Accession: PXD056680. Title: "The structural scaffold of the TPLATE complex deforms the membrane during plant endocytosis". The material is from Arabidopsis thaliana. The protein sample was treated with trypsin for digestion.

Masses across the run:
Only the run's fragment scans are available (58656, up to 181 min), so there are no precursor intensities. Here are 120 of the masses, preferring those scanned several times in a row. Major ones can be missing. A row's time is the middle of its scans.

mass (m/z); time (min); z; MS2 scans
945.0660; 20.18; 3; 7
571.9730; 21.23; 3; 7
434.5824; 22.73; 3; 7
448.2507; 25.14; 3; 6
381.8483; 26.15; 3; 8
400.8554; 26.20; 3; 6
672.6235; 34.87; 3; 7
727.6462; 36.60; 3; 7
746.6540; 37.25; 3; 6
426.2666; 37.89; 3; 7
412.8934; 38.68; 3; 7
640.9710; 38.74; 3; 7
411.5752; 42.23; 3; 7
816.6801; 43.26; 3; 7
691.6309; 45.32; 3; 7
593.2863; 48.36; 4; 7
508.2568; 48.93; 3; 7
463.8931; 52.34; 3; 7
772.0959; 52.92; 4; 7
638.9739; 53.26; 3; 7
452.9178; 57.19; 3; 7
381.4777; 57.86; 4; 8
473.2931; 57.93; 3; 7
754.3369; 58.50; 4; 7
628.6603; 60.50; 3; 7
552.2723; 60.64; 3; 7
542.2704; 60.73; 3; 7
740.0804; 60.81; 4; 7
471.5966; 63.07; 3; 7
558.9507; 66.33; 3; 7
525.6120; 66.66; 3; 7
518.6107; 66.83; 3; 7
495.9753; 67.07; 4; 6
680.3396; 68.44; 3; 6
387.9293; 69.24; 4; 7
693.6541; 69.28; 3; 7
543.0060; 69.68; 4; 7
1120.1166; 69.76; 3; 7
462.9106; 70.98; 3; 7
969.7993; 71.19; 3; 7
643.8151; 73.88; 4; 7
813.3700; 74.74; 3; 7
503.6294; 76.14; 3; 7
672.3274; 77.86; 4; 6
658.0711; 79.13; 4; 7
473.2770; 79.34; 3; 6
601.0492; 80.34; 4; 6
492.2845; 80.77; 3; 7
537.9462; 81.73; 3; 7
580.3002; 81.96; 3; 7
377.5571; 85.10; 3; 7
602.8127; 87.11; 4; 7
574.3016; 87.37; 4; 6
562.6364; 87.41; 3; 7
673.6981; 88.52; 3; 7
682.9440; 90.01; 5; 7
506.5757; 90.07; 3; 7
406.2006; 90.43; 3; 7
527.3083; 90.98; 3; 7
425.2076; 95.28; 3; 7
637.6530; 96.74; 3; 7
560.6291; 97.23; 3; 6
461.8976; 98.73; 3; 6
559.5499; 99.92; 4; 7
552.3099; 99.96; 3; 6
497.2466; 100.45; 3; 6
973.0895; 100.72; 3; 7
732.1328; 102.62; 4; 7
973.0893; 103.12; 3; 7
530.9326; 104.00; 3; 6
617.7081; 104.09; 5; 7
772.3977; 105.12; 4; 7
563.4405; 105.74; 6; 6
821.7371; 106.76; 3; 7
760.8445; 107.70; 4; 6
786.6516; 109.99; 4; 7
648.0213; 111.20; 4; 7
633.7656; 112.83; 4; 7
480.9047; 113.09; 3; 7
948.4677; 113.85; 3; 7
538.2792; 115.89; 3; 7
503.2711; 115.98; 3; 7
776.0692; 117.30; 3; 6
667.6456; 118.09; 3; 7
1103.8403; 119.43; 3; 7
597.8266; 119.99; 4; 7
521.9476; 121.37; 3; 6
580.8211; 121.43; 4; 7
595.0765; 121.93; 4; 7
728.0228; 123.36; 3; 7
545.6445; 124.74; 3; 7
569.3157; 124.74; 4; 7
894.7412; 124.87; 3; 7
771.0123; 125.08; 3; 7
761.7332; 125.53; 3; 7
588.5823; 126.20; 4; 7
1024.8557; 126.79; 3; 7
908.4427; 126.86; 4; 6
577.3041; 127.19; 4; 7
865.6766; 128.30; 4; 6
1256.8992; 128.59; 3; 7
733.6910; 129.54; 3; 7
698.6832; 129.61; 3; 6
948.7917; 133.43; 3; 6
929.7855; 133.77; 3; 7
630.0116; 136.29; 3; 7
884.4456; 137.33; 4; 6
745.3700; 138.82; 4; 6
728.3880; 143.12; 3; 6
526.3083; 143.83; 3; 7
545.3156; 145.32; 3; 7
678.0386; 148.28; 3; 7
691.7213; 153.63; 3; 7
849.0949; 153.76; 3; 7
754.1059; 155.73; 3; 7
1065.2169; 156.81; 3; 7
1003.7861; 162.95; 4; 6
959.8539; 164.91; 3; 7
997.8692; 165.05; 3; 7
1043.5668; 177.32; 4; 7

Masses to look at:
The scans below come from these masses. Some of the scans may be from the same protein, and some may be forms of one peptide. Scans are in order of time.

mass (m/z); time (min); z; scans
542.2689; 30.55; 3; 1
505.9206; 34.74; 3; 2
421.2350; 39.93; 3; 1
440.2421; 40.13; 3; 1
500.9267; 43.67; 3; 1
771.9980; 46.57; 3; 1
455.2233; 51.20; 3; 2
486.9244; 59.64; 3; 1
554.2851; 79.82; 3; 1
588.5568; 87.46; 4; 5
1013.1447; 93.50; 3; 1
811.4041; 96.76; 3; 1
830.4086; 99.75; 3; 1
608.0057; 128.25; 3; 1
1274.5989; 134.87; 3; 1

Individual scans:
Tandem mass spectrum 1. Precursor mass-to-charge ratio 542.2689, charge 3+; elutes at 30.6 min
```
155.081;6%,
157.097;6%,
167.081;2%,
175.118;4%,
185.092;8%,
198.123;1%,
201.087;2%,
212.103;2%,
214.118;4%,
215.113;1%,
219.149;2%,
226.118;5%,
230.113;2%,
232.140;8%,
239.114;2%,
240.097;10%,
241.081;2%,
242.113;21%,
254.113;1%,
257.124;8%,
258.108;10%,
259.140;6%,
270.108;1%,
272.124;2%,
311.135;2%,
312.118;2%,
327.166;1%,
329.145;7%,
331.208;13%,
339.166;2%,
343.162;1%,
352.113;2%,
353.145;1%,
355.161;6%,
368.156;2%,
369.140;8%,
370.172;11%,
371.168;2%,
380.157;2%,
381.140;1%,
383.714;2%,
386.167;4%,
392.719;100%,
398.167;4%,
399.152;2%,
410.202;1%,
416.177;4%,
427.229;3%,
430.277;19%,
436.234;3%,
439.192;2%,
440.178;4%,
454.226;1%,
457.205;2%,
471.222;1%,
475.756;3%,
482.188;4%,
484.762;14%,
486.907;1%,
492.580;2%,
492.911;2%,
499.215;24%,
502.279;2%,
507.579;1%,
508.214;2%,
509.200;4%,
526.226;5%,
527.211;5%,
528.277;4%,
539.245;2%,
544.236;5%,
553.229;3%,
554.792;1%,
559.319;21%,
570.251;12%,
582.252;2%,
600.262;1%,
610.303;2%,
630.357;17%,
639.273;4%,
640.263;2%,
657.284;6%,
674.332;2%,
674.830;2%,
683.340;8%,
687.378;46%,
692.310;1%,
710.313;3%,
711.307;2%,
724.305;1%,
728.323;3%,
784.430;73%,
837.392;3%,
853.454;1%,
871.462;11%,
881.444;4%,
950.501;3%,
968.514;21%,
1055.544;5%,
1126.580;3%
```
Labelled peaks:
  175.12 y1+ +R
  232.14 y2+ +G
  331.21 y3+ +V
  430.28 y4+ +V
  559.32 y5+ +E
  630.36 y6+ +A
  687.38 y7+ +G
  784.43 y8+ +P
  392.72 y8++
  871.46 y9+ +S
  436.23 y9++
  968.51 y10+ +P
  484.76 y10++
  1055.54 y11+ +S
  528.28 y11++
  1126.58 y12+ +A
  242.11 b2+ +[Acetyl]-AQ
  370.17 b3+ +Q
  499.22 b4+ +E
  570.25 b5+ +A
  657.28 b6+ +S
  215.11 y2-NH3+
  383.71 y8-H2O++
  853.45 y9-H2O+
  427.23 y9-H2O++
  950.50 y10-H2O+
  475.76 y10-H2O++
  554.79 y12-H2O++
  683.34 y14-H2O++
  353.15 b3-NH3+
  482.19 b4-NH3+
  553.23 b5-NH3+
  639.27 b6-H2O+
  214.12 a2+
  471.22 a4+
  155.08 internal PG
  157.10 internal VG
  167.08 internal SP-H2O
  185.09 internal SP
  201.09 internal EA
  226.12 internal PGA
  230.11 internal QE-CO
  240.10 internal QE-H2O
  254.11 internal SPS-H2O
  257.12 internal QQ
  258.11 internal QE
  272.12 internal SPS
  311.14 internal QEA-H2O
  329.15 internal QEA
  339.17 internal PSPG
  343.16 internal ASPS
  355.16 internal PGAE
  368.16 internal QQE-H2O
  386.17 internal QQE
  410.20 internal PSPGA
  416.18 internal QEAS
  454.23 internal PGAEV
  457.21 internal QQEA
  539.25 internal PSPGAE
Ranked matches: {"[Acetyl]-AQQEASPSPGAEVVGR": "99%"}
Source protein: Nuclear transport factor 2 (NTF2, Q9FME2)

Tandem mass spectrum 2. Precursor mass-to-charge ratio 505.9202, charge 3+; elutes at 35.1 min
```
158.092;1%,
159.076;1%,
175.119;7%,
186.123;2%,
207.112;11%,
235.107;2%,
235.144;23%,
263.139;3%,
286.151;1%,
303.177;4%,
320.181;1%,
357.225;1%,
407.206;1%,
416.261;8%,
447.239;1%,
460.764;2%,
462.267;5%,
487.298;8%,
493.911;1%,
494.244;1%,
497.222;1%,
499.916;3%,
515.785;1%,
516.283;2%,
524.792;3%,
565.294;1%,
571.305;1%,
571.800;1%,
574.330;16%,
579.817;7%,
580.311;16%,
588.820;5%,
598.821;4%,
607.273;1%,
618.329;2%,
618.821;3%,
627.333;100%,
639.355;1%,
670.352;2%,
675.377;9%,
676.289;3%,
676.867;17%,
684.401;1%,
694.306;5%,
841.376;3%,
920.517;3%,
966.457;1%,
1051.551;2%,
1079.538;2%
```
Labelled peaks:
  175.12 y1+ +R
  303.18 y2+ +Q
  416.26 y3+ +L
  487.30 y4+ +A
  574.33 y5+ +S
  675.38 y6+ +T
  186.12 b1+ +[Carbamidomethyl]-K
  607.27 b4+ +YEE
  694.31 b5+ +S
  841.38 b6+ +F
  158.09 y1-NH3+
  286.15 y2-NH3+
  676.29 b5-H2O+
  499.92 p-H2O+++
Ranked matches: {"[Carbamidomethyl]-KYEESFTSALQR": "70%", "K[Carbamidomethyl]YEESFTSALQR": "10%", "none of these": "20%"}
The fragments leave the site open.
Source protein: Varicose-related protein (VCR, Q9LTT9) (or a close relative), if the peptide is right

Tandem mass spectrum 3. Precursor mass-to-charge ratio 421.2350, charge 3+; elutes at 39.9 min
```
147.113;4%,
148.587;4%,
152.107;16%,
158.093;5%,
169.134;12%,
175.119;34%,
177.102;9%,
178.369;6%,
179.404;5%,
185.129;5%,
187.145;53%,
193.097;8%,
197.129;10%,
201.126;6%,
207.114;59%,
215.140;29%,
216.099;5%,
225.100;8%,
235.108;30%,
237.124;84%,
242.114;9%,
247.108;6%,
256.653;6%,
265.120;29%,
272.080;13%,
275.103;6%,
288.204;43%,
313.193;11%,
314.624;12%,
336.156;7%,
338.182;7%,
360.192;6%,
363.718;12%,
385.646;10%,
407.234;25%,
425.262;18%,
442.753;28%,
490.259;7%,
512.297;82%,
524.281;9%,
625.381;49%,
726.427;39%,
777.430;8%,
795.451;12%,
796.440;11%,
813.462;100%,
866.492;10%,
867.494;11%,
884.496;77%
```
Labelled peaks:
  175.12 y1+ +R
  288.20 y2+ +L
  425.26 y3+ +H
  512.30 y4+ +S
  256.65 y4++
  625.38 y5+ +L
  313.19 y5++
  726.43 y6+ +T
  363.72 y6++
  813.46 y7+ +S
  407.23 y7++
  884.50 y8+ +A
  442.75 y8++
  524.28 y9++ +Y
  215.14 b2+ +LT
  158.09 y1-NH3+
  795.45 y7-H2O+
  796.44 y7-NH3+
  866.49 y8-H2O+
  197.13 b2-H2O+
  360.19 b3-H2O+
  187.15 a2+
  201.13 internal LS
  207.11 internal YA-CO
  225.10 internal SH
  235.11 internal YA
  237.12 internal TY-CO
  247.11 internal TY-H2O
  265.12 internal TY
  336.16 internal TYA
  338.18 internal LSH
  867.49 y8-H2O+ 13C
Ranked matches: {"LTYASTLSHLR": "99%"}
Source protein: DNA-directed RNA polymerase II subunit 2 (NRPB2, P38420)

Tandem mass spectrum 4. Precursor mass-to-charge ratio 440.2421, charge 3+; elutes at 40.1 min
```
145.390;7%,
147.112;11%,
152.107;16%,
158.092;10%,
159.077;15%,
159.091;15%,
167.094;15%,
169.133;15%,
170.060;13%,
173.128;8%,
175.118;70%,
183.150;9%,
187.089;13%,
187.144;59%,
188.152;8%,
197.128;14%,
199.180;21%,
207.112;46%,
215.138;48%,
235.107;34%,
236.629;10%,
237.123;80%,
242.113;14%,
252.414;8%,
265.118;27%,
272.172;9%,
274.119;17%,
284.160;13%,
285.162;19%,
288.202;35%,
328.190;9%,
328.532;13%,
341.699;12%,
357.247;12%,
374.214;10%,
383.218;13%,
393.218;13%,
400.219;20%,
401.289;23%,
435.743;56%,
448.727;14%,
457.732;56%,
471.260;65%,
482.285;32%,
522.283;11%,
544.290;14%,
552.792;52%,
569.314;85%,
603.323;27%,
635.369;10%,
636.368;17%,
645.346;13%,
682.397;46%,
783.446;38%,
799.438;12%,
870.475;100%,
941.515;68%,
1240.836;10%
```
Relative to scan 3, this peptide measures about 57.02 Da heavier. Recurring here: that scan's b2+, y1+ and y2+. Moved by the same mass, divided by the ion's charge: scan 3's y3+ to 482.29, y4+ to 569.31, y4++ to 285.16, y5+ to 682.40, y5++ to 341.70.
Labelled peaks:
  175.12 y1+ +R
  288.20 y2+ +L
  482.29 y3+ +H[Carbamidomethyl]
  569.31 y4+ +S
  285.16 y4++
  682.40 y5+ +L
  341.70 y5++
  783.45 y6+ +T
  870.48 y7+ +S
  435.74 y7++
  941.52 y8+ +A
  471.26 y8++
  552.79 y9++ +Y
  603.32 y10++ +T
  215.14 b2+ +LT
  158.09 y1-NH3+
  383.22 y6-H2O++
  197.13 b2-H2O+
  187.14 a2+
  159.08 internal AS
  207.11 internal YA-CO
  235.11 internal YA
  237.12 internal TY-CO
  265.12 internal TY
Ranked matches: {"LTYASTLSH[Carbamidomethyl]LR": "90%"}
Source protein: DNA-directed RNA polymerase II subunit 2 (NRPB2, P38420)

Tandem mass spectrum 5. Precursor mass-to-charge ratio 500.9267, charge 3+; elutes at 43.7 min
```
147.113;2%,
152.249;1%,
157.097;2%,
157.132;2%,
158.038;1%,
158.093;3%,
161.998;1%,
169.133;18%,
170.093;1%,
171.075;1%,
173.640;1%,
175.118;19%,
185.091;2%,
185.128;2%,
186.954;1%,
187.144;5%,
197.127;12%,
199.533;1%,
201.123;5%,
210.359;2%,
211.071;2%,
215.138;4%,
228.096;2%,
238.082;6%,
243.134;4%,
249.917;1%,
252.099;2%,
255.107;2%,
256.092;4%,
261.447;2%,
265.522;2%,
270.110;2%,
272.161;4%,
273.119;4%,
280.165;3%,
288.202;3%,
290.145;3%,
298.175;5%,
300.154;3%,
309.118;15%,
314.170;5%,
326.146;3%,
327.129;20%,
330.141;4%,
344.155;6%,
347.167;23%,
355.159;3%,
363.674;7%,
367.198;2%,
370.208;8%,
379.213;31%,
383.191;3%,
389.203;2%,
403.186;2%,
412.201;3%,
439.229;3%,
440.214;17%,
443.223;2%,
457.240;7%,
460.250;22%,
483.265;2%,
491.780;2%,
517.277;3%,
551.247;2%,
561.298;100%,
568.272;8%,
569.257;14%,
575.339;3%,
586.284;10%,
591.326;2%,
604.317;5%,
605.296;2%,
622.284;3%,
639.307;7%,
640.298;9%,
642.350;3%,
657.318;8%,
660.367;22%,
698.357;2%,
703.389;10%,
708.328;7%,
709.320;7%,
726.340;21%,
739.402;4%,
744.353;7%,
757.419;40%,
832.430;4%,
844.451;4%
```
Labelled peaks:
  175.12 y1+ +R
  290.15 y2+ +D
  347.17 y3+ +G
  460.25 y4+ +I
  561.30 y5+ +T
  660.37 y6+ +V
  757.42 y7+ +P
  379.21 y7++
  844.45 y8+ +S
  273.12 b2+ +[Carbamidomethyl]-QS
  344.16 b3+ +A
  457.24 b4+ +L
  586.28 b5+ +E
  657.32 b6+ +A
  744.35 b7+ +S
  330.14 y3-NH3+
  443.22 y4-NH3+
  642.35 y6-H2O+
  739.40 y7-H2O+
  370.21 y7-H2O++
  255.11 b2-H2O+
  256.09 b2-NH3+
  326.15 b3-H2O+
  327.13 b3-NH3+
  439.23 b4-H2O+
  440.21 b4-NH3+
  568.27 b5-H2O+
  569.26 b5-NH3+
  639.31 b6-H2O+
  640.30 b6-NH3+
  726.34 b7-H2O+
  158.09 a1+
  157.10 internal SP-CO
  157.13 internal AL-CO
  169.13 internal PV-CO
  185.09 internal SP
  185.13 internal AL
  187.14 internal TI-CO
  197.13 internal PV
  201.12 internal VT
  215.14 internal TI
  243.13 internal LE
  272.16 internal SAL
  280.17 internal PVT-H2O
  298.18 internal PVT
  314.17 internal ALE
Ranked matches: {"[Carbamidomethyl]-QSALEASPVTIGDR": "70%", "none of these": "30%"}
Source protein: Nuclear transport factor 2 (NTF2, Q9FME2), if the peptide is right

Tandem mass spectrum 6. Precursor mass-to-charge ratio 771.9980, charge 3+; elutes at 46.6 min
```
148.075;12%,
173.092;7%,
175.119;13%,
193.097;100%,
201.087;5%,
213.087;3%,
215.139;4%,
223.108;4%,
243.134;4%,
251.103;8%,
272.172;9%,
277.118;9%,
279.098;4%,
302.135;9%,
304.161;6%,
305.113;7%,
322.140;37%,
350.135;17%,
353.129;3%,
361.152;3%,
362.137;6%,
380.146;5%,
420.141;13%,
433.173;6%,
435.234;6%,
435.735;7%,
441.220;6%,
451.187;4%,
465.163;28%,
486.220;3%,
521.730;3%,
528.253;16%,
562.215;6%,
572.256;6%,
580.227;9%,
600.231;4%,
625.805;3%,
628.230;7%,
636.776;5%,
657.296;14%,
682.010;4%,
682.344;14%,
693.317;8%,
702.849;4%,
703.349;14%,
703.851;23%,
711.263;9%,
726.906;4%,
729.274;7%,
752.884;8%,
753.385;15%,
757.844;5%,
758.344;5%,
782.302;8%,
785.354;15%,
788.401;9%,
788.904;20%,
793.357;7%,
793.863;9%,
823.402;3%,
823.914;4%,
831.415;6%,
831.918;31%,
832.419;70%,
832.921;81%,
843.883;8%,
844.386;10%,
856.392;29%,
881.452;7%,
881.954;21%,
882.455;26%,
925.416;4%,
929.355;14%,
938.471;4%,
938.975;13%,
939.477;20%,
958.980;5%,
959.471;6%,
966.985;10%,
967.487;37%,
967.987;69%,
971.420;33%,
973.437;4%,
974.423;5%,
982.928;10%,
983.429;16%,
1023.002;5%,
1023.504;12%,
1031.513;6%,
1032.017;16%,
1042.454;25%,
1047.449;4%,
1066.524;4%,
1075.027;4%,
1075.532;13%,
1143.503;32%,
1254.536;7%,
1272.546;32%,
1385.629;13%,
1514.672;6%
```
Labelled peaks:
  175.12 y1+ +R
  304.16 y2+ +E
  441.22 y3+ +H
  528.25 y4+ +S
  657.30 y5+ +E
  785.35 y6+ +Q
  856.39 y7+ +A
  971.42 y8+ +D
  521.73 y9++ +A
  1143.50 y10+ +T
  572.26 y10++
  636.78 y11++ +E
  1385.63 y12+ +I
  693.32 y12++
  1514.67 y13+ +E
  757.84 y13++
  793.36 y14++ +A
  843.88 y15++ +T
  925.42 y16++ +Y
  982.93 y17++ +D
  1047.45 y18++ +E
  350.14 b2+ +[Carbamidomethyl]-YE
  465.16 b3+ +D
  628.23 b4+ +Y
  729.27 b5+ +T
  929.36 b7+ +AE
  974.42 y17-NH3++
  711.26 b5-H2O+
  782.30 b6-H2O+
  193.10 a1+
  322.14 a2+
  600.23 a4+
  173.09 internal TA
  201.09 internal AE
  215.14 internal EI-CO
  243.13 internal EI
  251.10 internal DY-CO
  279.10 internal DY
  302.14 internal TAE
  362.14 internal DYT-H2O
  380.15 internal DYT
  758.34 y13++ 13C
  793.86 y14++ 13C
  844.39 y15++ 13C
  983.43 y17++ 13C
Ranked matches: {"[Carbamidomethyl]-YEDYTAEIETADAQESHER": "80%", "YE[Carbamidomethyl]DYTAEIETADAQESHER": "10%", "none of these": "10%"}
The fragments leave the site open.
Source protein: Nuclear transport factor 2 (NTF2, Q9FME2)

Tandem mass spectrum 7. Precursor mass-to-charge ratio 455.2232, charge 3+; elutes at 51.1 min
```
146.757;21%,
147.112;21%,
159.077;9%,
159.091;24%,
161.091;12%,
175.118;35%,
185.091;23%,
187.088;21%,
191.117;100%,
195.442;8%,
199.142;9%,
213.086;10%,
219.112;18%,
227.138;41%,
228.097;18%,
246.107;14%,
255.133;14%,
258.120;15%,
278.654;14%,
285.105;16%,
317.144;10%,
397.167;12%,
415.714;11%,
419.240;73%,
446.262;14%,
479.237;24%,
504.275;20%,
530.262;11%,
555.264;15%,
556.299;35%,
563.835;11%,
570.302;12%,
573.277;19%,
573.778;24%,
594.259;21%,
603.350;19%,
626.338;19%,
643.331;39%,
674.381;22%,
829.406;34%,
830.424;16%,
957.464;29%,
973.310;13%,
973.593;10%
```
Labelled peaks:
  175.12 y1+ +R
  419.24 y3+ +PF
  556.30 y4+ +H
  278.65 y4++
  643.33 y5+ +S
  829.41 y6+ +W
  957.46 y8+ +GA
  479.24 y8++
  573.28 y10++ +ST
  219.11 b2+ +AF
  191.12 a2+
  159.08 internal TG
  228.10 internal STG-H2O
  246.11 internal STG
  317.14 internal STGA
  159.09 imm. W
  573.78 y10++ 13C
Ranked matches: {"AFSTGAWSHPFR": "99%"}
Source protein: DNA-directed RNA polymerases IV and V subunit 2 (NRPD2, Q9LK40) (or a close relative)

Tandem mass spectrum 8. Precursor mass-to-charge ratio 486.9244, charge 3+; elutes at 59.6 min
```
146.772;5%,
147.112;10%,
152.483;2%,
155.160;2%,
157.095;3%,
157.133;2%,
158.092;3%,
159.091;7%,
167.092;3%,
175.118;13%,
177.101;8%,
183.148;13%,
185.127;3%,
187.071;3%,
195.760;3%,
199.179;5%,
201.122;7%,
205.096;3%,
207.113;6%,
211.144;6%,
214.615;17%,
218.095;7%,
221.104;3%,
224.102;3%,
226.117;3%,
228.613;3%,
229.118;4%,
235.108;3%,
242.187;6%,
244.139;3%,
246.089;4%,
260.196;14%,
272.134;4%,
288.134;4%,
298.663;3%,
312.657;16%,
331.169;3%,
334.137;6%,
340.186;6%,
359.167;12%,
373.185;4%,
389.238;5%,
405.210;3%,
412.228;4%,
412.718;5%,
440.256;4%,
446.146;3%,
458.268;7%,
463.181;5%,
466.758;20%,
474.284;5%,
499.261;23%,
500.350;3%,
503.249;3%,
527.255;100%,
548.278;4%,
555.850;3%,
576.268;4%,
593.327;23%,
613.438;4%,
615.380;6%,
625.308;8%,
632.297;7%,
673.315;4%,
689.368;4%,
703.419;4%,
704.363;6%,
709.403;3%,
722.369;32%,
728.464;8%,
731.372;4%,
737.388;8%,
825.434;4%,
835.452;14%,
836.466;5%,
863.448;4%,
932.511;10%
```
Labelled peaks:
  147.11 y1+ +K
  260.20 y2+ +I
  389.24 y3+ +E
  593.33 y5+ +GF
  722.37 y6+ +E
  835.45 y7+ +L
  932.51 y8+ +P
  466.76 y8++
  272.13 b2+ +DR
  359.17 b3+ +S
  228.61 b4++ +P
  527.26 b5+ +A
  312.66 b6++ +P
  737.39 b7+ +L
  242.19 y2-H2O+
  704.36 y6-H2O+
  244.14 a2+
  331.17 a3+
  499.26 a5+
  177.10 internal GF-CO
  183.15 internal PL-CO
  187.07 internal EG
  205.10 internal GF
  211.14 internal PL
  334.14 internal EGF
  340.19 internal PLE
  412.23 internal RSPA
  463.18 internal EGFE
  673.32 internal PLEGFE
Ranked matches: {"DRSPAPLEGFEIK": "99%"}
Source protein: At3g01890 (SWP73A, Q147F4)

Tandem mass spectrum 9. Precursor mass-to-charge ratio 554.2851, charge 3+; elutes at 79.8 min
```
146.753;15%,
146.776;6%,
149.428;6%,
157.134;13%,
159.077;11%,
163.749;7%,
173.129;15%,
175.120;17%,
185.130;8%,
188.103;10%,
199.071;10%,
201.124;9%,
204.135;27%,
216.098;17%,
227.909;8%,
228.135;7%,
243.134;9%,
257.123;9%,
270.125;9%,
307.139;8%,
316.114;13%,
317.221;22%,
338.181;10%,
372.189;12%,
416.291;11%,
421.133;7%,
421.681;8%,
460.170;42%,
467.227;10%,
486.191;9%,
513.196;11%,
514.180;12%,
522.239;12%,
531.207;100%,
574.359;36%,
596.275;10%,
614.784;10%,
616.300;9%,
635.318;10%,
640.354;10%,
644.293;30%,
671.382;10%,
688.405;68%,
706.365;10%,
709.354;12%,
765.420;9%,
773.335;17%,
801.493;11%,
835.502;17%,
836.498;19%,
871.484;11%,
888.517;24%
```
Labelled peaks:
  204.14 y2+ +GK
  317.22 y3+ +I
  416.29 y4+ +V
  574.36 y6+ +GT
  688.41 y7+ +N
  801.49 y8+ +L
  888.52 y9+ +S
  216.10 b2+ +[Carbamidomethyl]-SA
  460.17 b4+ +ED
  531.21 b5+ +A
  644.29 b6+ +I
  773.34 b7+ +E
  671.38 y7-NH3+
  871.48 y9-NH3+
  513.20 b5-H2O+
  188.10 a2+
  616.30 a6+
  157.13 internal AI-CO
  159.08 internal GT
  173.13 internal SL-CO
  185.13 internal AI
  201.12 internal SL
  228.14 internal LN
  243.13 internal IE
  316.11 internal AED
  372.19 internal SLNG
Ranked matches: {"[Carbamidomethyl]-SAEDAIESLNGTVIGK": "70%", "none of these": "30%"}
Source protein: Polyadenylate-binding protein RBP47B (RBP47B, Q0WW84), if the peptide is right

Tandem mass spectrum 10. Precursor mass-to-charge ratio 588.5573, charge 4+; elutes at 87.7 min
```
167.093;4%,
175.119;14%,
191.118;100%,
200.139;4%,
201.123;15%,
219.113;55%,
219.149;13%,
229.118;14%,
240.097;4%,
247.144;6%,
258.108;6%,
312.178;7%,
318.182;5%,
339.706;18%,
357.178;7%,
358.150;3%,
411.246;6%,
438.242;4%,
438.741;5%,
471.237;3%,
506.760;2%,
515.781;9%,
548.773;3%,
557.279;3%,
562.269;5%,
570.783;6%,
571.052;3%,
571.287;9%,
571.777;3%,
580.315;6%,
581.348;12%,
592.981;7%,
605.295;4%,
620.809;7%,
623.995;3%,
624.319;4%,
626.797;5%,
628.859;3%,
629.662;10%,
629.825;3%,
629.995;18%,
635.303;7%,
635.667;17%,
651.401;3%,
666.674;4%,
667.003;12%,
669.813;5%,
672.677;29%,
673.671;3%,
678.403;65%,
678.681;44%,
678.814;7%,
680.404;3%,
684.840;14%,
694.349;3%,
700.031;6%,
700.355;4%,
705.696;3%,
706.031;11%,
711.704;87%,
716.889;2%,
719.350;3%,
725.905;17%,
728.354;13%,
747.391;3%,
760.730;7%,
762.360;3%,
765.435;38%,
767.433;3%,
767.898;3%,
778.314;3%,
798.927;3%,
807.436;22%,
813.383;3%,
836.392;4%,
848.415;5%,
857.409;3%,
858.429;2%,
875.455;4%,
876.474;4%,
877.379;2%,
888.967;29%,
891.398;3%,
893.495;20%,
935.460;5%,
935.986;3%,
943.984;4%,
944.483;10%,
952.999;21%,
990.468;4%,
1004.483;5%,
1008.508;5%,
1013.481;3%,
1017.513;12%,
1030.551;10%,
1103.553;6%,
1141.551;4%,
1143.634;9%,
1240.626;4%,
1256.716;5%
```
Labelled peaks:
  175.12 y1+ +R
  312.18 y2+ +H
  411.25 y3+ +V
  581.35 y5+ +GL
  678.40 y6+ +P
  339.71 y6++
  765.44 y7+ +S
  893.50 y8+ +Q
  1030.55 y9+ +H
  515.78 y9++
  1143.63 y10+ +L
  1256.72 y11+ +I
  628.86 y11++
  725.91 y12++ +H[Carbamidomethyl]
  807.44 y13++ +Y
  888.97 y14++ +Y
  592.98 y14+++
  953.00 y15++ +Q
  635.67 y15+++
  1017.51 y16++ +E
  678.68 y16+++
  711.70 y17+++ +V
  760.73 y18+++ +F
  219.11 b2+ +AF
  318.18 b3+ +V
  876.47 y8-NH3+
  438.24 y8-H2O++
  438.74 y8-NH3++
  798.93 y13-NH3++
  943.98 y15-H2O++
  944.48 y15-NH3++
  1008.51 y16-H2O++
  191.12 a2+
  201.12 internal VE-CO
  219.15 internal FV-CO
  229.12 internal VE
  240.10 internal EQ-H2O
  247.14 internal FV
  258.11 internal EQ
  357.18 internal VEQ
  358.15 internal YH[Carbamidomethyl]
  471.24 internal YH[Carbamidomethyl]I
Ranked matches: {"AFVEQYYH[Carbamidomethyl]ILHQSPGLVHR": "90%"}
Source protein: Nuclear transport factor 2 (NTF2, Q9FME2)

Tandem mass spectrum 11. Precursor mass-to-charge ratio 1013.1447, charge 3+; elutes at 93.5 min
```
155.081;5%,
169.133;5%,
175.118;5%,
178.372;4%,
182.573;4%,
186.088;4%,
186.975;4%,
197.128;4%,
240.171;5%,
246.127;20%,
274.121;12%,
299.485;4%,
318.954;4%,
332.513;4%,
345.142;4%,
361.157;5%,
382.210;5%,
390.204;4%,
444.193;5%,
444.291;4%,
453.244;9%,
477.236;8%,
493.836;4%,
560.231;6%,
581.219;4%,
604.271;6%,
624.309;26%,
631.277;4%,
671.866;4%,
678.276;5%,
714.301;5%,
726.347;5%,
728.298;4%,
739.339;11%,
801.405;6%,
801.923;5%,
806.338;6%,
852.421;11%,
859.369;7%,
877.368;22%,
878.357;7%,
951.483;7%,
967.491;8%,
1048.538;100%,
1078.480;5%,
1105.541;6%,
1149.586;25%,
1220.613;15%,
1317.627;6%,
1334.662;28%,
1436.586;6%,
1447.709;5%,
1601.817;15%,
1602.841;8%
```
Labelled peaks:
  175.12 y1+ +R
  390.20 y4+ +GGT
  477.24 y5+ +S
  624.31 y6+ +F
  739.34 y7+ +D
  852.42 y8+ +L
  951.48 y9+ +V
  1048.54 y10+ +P
  1149.59 y11+ +T
  1220.61 y12+ +A
  1334.66 y13+ +N
  1601.82 y16+ +PGI
  801.41 y16++
  274.12 b2+ +[Carbamyl]-MV
  361.16 b3+ +S
  678.28 b6+ +TSE
  806.34 b7+ +Q
  877.37 b8+ +A
  1436.59 b14+
  1317.63 y13-NH3+
  444.19 b4-H2O+
  859.37 b8-H2O+
  246.13 a2+
  155.08 internal PG
  169.13 internal PV-CO
  186.09 internal NA
  197.13 internal PV
  345.14 internal SEQ
  382.21 internal NPGI
  453.24 internal PGINA
  560.23 internal PSSSSN
Ranked matches: {"[Carbamyl]-MVSTSEQAPSSSSNPGINATPVLDFSGGTR": "85%", "none of these": "15%"}
Source protein: Homeobox-leucine zipper protein HDG6 (HDG6, Q9FVI6)

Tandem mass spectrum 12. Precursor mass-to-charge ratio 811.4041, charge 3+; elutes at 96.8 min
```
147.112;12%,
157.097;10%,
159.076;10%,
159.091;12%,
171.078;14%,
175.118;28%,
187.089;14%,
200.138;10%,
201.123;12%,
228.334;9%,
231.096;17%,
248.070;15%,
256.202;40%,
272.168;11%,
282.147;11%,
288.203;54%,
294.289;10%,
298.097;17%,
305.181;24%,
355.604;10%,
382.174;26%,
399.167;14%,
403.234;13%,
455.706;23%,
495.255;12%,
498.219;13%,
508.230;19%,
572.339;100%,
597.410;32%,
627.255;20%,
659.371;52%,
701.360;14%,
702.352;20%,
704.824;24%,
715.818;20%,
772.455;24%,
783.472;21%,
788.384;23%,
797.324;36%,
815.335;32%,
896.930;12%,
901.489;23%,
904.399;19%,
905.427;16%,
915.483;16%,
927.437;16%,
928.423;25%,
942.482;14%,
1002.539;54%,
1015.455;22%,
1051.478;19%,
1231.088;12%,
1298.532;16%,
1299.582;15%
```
Labelled peaks:
  147.11 y1+ +K
  305.18 y3+ +SA
  572.34 y6+ +PGL
  659.37 y7+ +S
  772.46 y8+ +I
  901.49 y9+ +E
  1002.54 y10+ +T
  298.10 b2+ +HC[Carbamidomethyl]
  627.26 b5+ +ESL
  815.34 b7+ +ST
  928.42 b8+ +L
  1015.46 b9+ +S
  508.23 b9++
  200.14 y2-H2O+
  201.12 y2-NH3+
  797.32 b7-H2O+
  399.17 b7-H2O++
  455.71 b8-H2O++
  159.08 internal SA
  231.10 internal TE
Ranked matches: {"HC[Carbamidomethyl]ESLSTLSSTNLTEISPGLSAK": "99%"}
Source protein: Homeobox-leucine zipper protein HDG6 (HDG6, Q9FVI6)

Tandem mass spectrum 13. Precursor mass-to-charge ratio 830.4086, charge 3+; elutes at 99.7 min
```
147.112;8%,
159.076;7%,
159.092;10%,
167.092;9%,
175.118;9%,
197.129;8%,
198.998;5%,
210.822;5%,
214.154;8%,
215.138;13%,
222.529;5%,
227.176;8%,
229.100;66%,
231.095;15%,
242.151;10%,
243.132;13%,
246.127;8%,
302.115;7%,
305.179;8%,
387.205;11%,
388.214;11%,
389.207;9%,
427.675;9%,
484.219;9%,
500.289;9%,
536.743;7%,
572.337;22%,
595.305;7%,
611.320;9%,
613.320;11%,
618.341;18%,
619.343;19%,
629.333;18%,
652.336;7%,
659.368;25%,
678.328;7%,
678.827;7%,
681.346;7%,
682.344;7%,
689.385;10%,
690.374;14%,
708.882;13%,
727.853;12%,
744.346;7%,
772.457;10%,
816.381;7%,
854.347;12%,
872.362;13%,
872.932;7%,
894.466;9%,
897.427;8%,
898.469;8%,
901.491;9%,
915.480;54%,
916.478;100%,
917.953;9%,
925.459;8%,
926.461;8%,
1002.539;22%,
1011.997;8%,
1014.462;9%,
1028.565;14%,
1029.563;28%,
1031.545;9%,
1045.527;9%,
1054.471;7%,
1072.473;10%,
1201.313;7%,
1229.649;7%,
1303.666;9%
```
Labelled peaks:
  147.11 y1+ +K
  305.18 y3+ +SA
  572.34 y6+ +PGL
  659.37 y7+ +S
  772.46 y8+ +I
  901.49 y9+ +E
  1002.54 y10+ +T
  1229.65 y12+ +NL
  872.36 b7+
  1072.47 b9+ +LS
  536.74 b9++
  744.35 b13++
  894.47 y18-H2O++
  854.35 b7-H2O+
  427.68 b7-H2O++
  484.22 b8-H2O++
  1054.47 b9-H2O+
  167.09 a1+
Ranked matches: {"[Carbamidomethyl]-HC[Carbamidomethyl]ESLSTLSSTNLTEISPGLSAK": "20%", "H[Carbamidomethyl]C[Carbamidomethyl]ESLSTLSSTNLTEISPGLSAK": "15%", "none of these": "65%"}
The fragments leave the site open.
Source protein: Homeobox-leucine zipper protein HDG6 (HDG6, Q9FVI6), if the peptide is right

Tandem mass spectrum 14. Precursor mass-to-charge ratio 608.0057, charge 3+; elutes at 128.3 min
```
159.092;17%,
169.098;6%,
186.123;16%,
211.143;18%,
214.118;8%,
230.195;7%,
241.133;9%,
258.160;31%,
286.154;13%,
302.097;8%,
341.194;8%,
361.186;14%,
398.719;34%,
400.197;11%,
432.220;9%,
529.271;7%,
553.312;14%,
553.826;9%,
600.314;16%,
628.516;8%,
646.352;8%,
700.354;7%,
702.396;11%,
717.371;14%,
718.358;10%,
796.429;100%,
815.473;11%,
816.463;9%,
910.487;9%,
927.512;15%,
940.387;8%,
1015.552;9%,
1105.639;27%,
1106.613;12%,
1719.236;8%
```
Labelled peaks:
  341.19 y2+ +H[Carbamidomethyl]K
  529.27 y4+ +ST
  600.31 y5+ +A
  796.43 y7+ +PV
  398.72 y7++
  1105.64 y10+ +PIV
  553.31 y10++
  286.15 b2+ +WV
  400.20 b3+ +N
  717.37 b6+ +VFA
  927.51 b8+ +PI
  700.35 b6-NH3+
  910.49 b8-NH3+
  1106.61 b10-NH3+
  258.16 a2+
  169.10 internal AP
  186.12 internal VN-CO
  211.14 internal PI
  214.12 internal VN
  361.19 internal NVF
  159.09 imm. W
Ranked matches: {"WVNVFAPIVPVASTH[Carbamidomethyl]K": "75%", "none of these": "25%"}
Source protein: Homeobox-leucine zipper protein HDG6 (HDG6, Q9FVI6), if the peptide is right

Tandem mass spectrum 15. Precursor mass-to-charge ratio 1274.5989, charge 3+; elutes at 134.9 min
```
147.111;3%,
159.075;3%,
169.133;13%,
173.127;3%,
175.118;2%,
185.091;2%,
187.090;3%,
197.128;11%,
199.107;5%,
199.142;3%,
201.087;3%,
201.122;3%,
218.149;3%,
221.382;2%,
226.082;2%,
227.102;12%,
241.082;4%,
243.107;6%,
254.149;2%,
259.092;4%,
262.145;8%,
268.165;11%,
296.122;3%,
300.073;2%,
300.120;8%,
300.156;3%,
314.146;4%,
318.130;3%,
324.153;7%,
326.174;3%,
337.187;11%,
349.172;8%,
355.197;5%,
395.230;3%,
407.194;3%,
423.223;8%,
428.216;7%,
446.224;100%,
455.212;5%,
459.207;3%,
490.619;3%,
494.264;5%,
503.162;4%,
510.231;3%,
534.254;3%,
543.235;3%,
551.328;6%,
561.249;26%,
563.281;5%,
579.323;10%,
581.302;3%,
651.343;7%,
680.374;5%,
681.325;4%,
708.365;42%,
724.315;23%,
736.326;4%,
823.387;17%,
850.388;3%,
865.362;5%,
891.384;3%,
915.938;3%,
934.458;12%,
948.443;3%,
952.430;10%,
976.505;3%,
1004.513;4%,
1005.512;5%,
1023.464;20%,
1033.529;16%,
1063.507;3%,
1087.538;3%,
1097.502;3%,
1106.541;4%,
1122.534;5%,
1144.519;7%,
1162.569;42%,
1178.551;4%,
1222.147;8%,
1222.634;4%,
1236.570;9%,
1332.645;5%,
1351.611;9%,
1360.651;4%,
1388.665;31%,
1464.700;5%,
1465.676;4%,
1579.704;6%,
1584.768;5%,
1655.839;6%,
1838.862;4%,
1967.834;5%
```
Labelled peaks:
  147.11 y1+ +K
  262.15 y2+ +D
  349.17 y3+ +S
  446.22 y4+ +P
  561.25 y5+ +D
  724.32 y6+ +Y
  823.39 y7+ +V
  952.43 y8+ +E
  1023.46 y9+ +A
  1122.53 y10+ +V
  1236.57 y11+ +N
  1351.61 y12+ +D
  1464.70 y13+ +L
  1579.70 y14+ +D
  199.14 b2+ +VV
  579.32 b5+ +VSH[Carbamidomethyl]
  708.37 b6+ +E
  934.46 b8+ +PE
  1033.53 b9+ +V
  1162.57 b10+ +E
  1388.67 b12+ +PE
  1584.77 b14+ +PV
  1655.84 b15+ +A
  428.22 y4-H2O+
  543.24 y5-H2O+
  551.33 a5+
  680.37 a6+
  159.08 internal AS
  169.13 internal PV-CO
  173.13 internal SI-CO
  185.09 internal PS
  197.13 internal PV
  199.11 internal EP-CO
  201.09 internal AE
  201.12 internal SI
  227.10 internal EP
  241.08 internal EE-H2O
  259.09 internal EE
  268.17 internal PVA
  300.12 internal DPS
  300.16 internal VAE
  324.15 internal PEP
  355.20 internal PVAS
  423.22 internal PEPV
  455.21 internal EPEV
  459.21 internal SIEE
  503.16 internal EEED
  510.23 internal VSH[Carbamidomethyl]E
Ranked matches: {"VVVSH[Carbamidomethyl]EPEVEPEPVASIEEEDLDNVAEVYDPSDK": "65%", "[Carbamidomethyl]-VVVSHEPEVEPEPVASIEEEDLDNVAEVYDPSDK": "5%", "none of these": "30%"}
The fragments leave the site open.
Source protein: Nuclear transport factor 2 (NTF2, Q9FME2), if the peptide is right

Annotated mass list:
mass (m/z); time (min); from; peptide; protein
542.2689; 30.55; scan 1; [Acetyl]-AQQEASPSPGAEVVGR; NTF2
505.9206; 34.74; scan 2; [Carbamidomethyl]-KYEESFTSALQR (uncertain); VCR (or a close relative), if the peptide is right
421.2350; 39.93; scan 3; LTYASTLSHLR; NRPB2
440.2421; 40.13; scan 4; LTYASTLSH[Carbamidomethyl]LR; NRPB2
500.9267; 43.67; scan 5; [Carbamidomethyl]-QSALEASPVTIGDR (uncertain); NTF2, if the peptide is right
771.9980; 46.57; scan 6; [Carbamidomethyl]-YEDYTAEIETADAQESHER (site uncertain); NTF2
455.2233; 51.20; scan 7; AFSTGAWSHPFR; NRPD2 (or a close relative)
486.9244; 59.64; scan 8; DRSPAPLEGFEIK; SWP73A
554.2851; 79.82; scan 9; [Carbamidomethyl]-SAEDAIESLNGTVIGK (uncertain); RBP47B, if the peptide is right
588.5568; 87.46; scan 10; AFVEQYYH[Carbamidomethyl]ILHQSPGLVHR; NTF2
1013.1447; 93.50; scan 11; [Carbamyl]-MVSTSEQAPSSSSNPGINATPVLDFSGGTR; HDG6
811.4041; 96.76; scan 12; HC[Carbamidomethyl]ESLSTLSSTNLTEISPGLSAK; HDG6
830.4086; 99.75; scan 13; [Carbamidomethyl]-HC[Carbamidomethyl]ESLSTLSSTNLTEISPGLSAK (only a guess); HDG6, if the peptide is right
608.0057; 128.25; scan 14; WVNVFAPIVPVASTH[Carbamidomethyl]K (uncertain); HDG6, if the peptide is right
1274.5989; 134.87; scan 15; VVVSH[Carbamidomethyl]EPEVEPEPVASIEEEDLDNVAEVYDPSDK (uncertain); NTF2, if the peptide is right

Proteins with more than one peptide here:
- Scans 1, 6 and 10: 3 peptides of Nuclear transport factor 2 (NTF2, Q9FME2). These scans cover residues 2-36 and 71-89 of its 460 residues. Scans 5 and 15 may belong here too.
- Scans 11 and 12: 2 peptides of Homeobox-leucine zipper protein HDG6 (HDG6, Q9FVI6). These scans cover residues 175-204 and 433-455 of its 686 residues. Scans 13 and 14 may belong here too.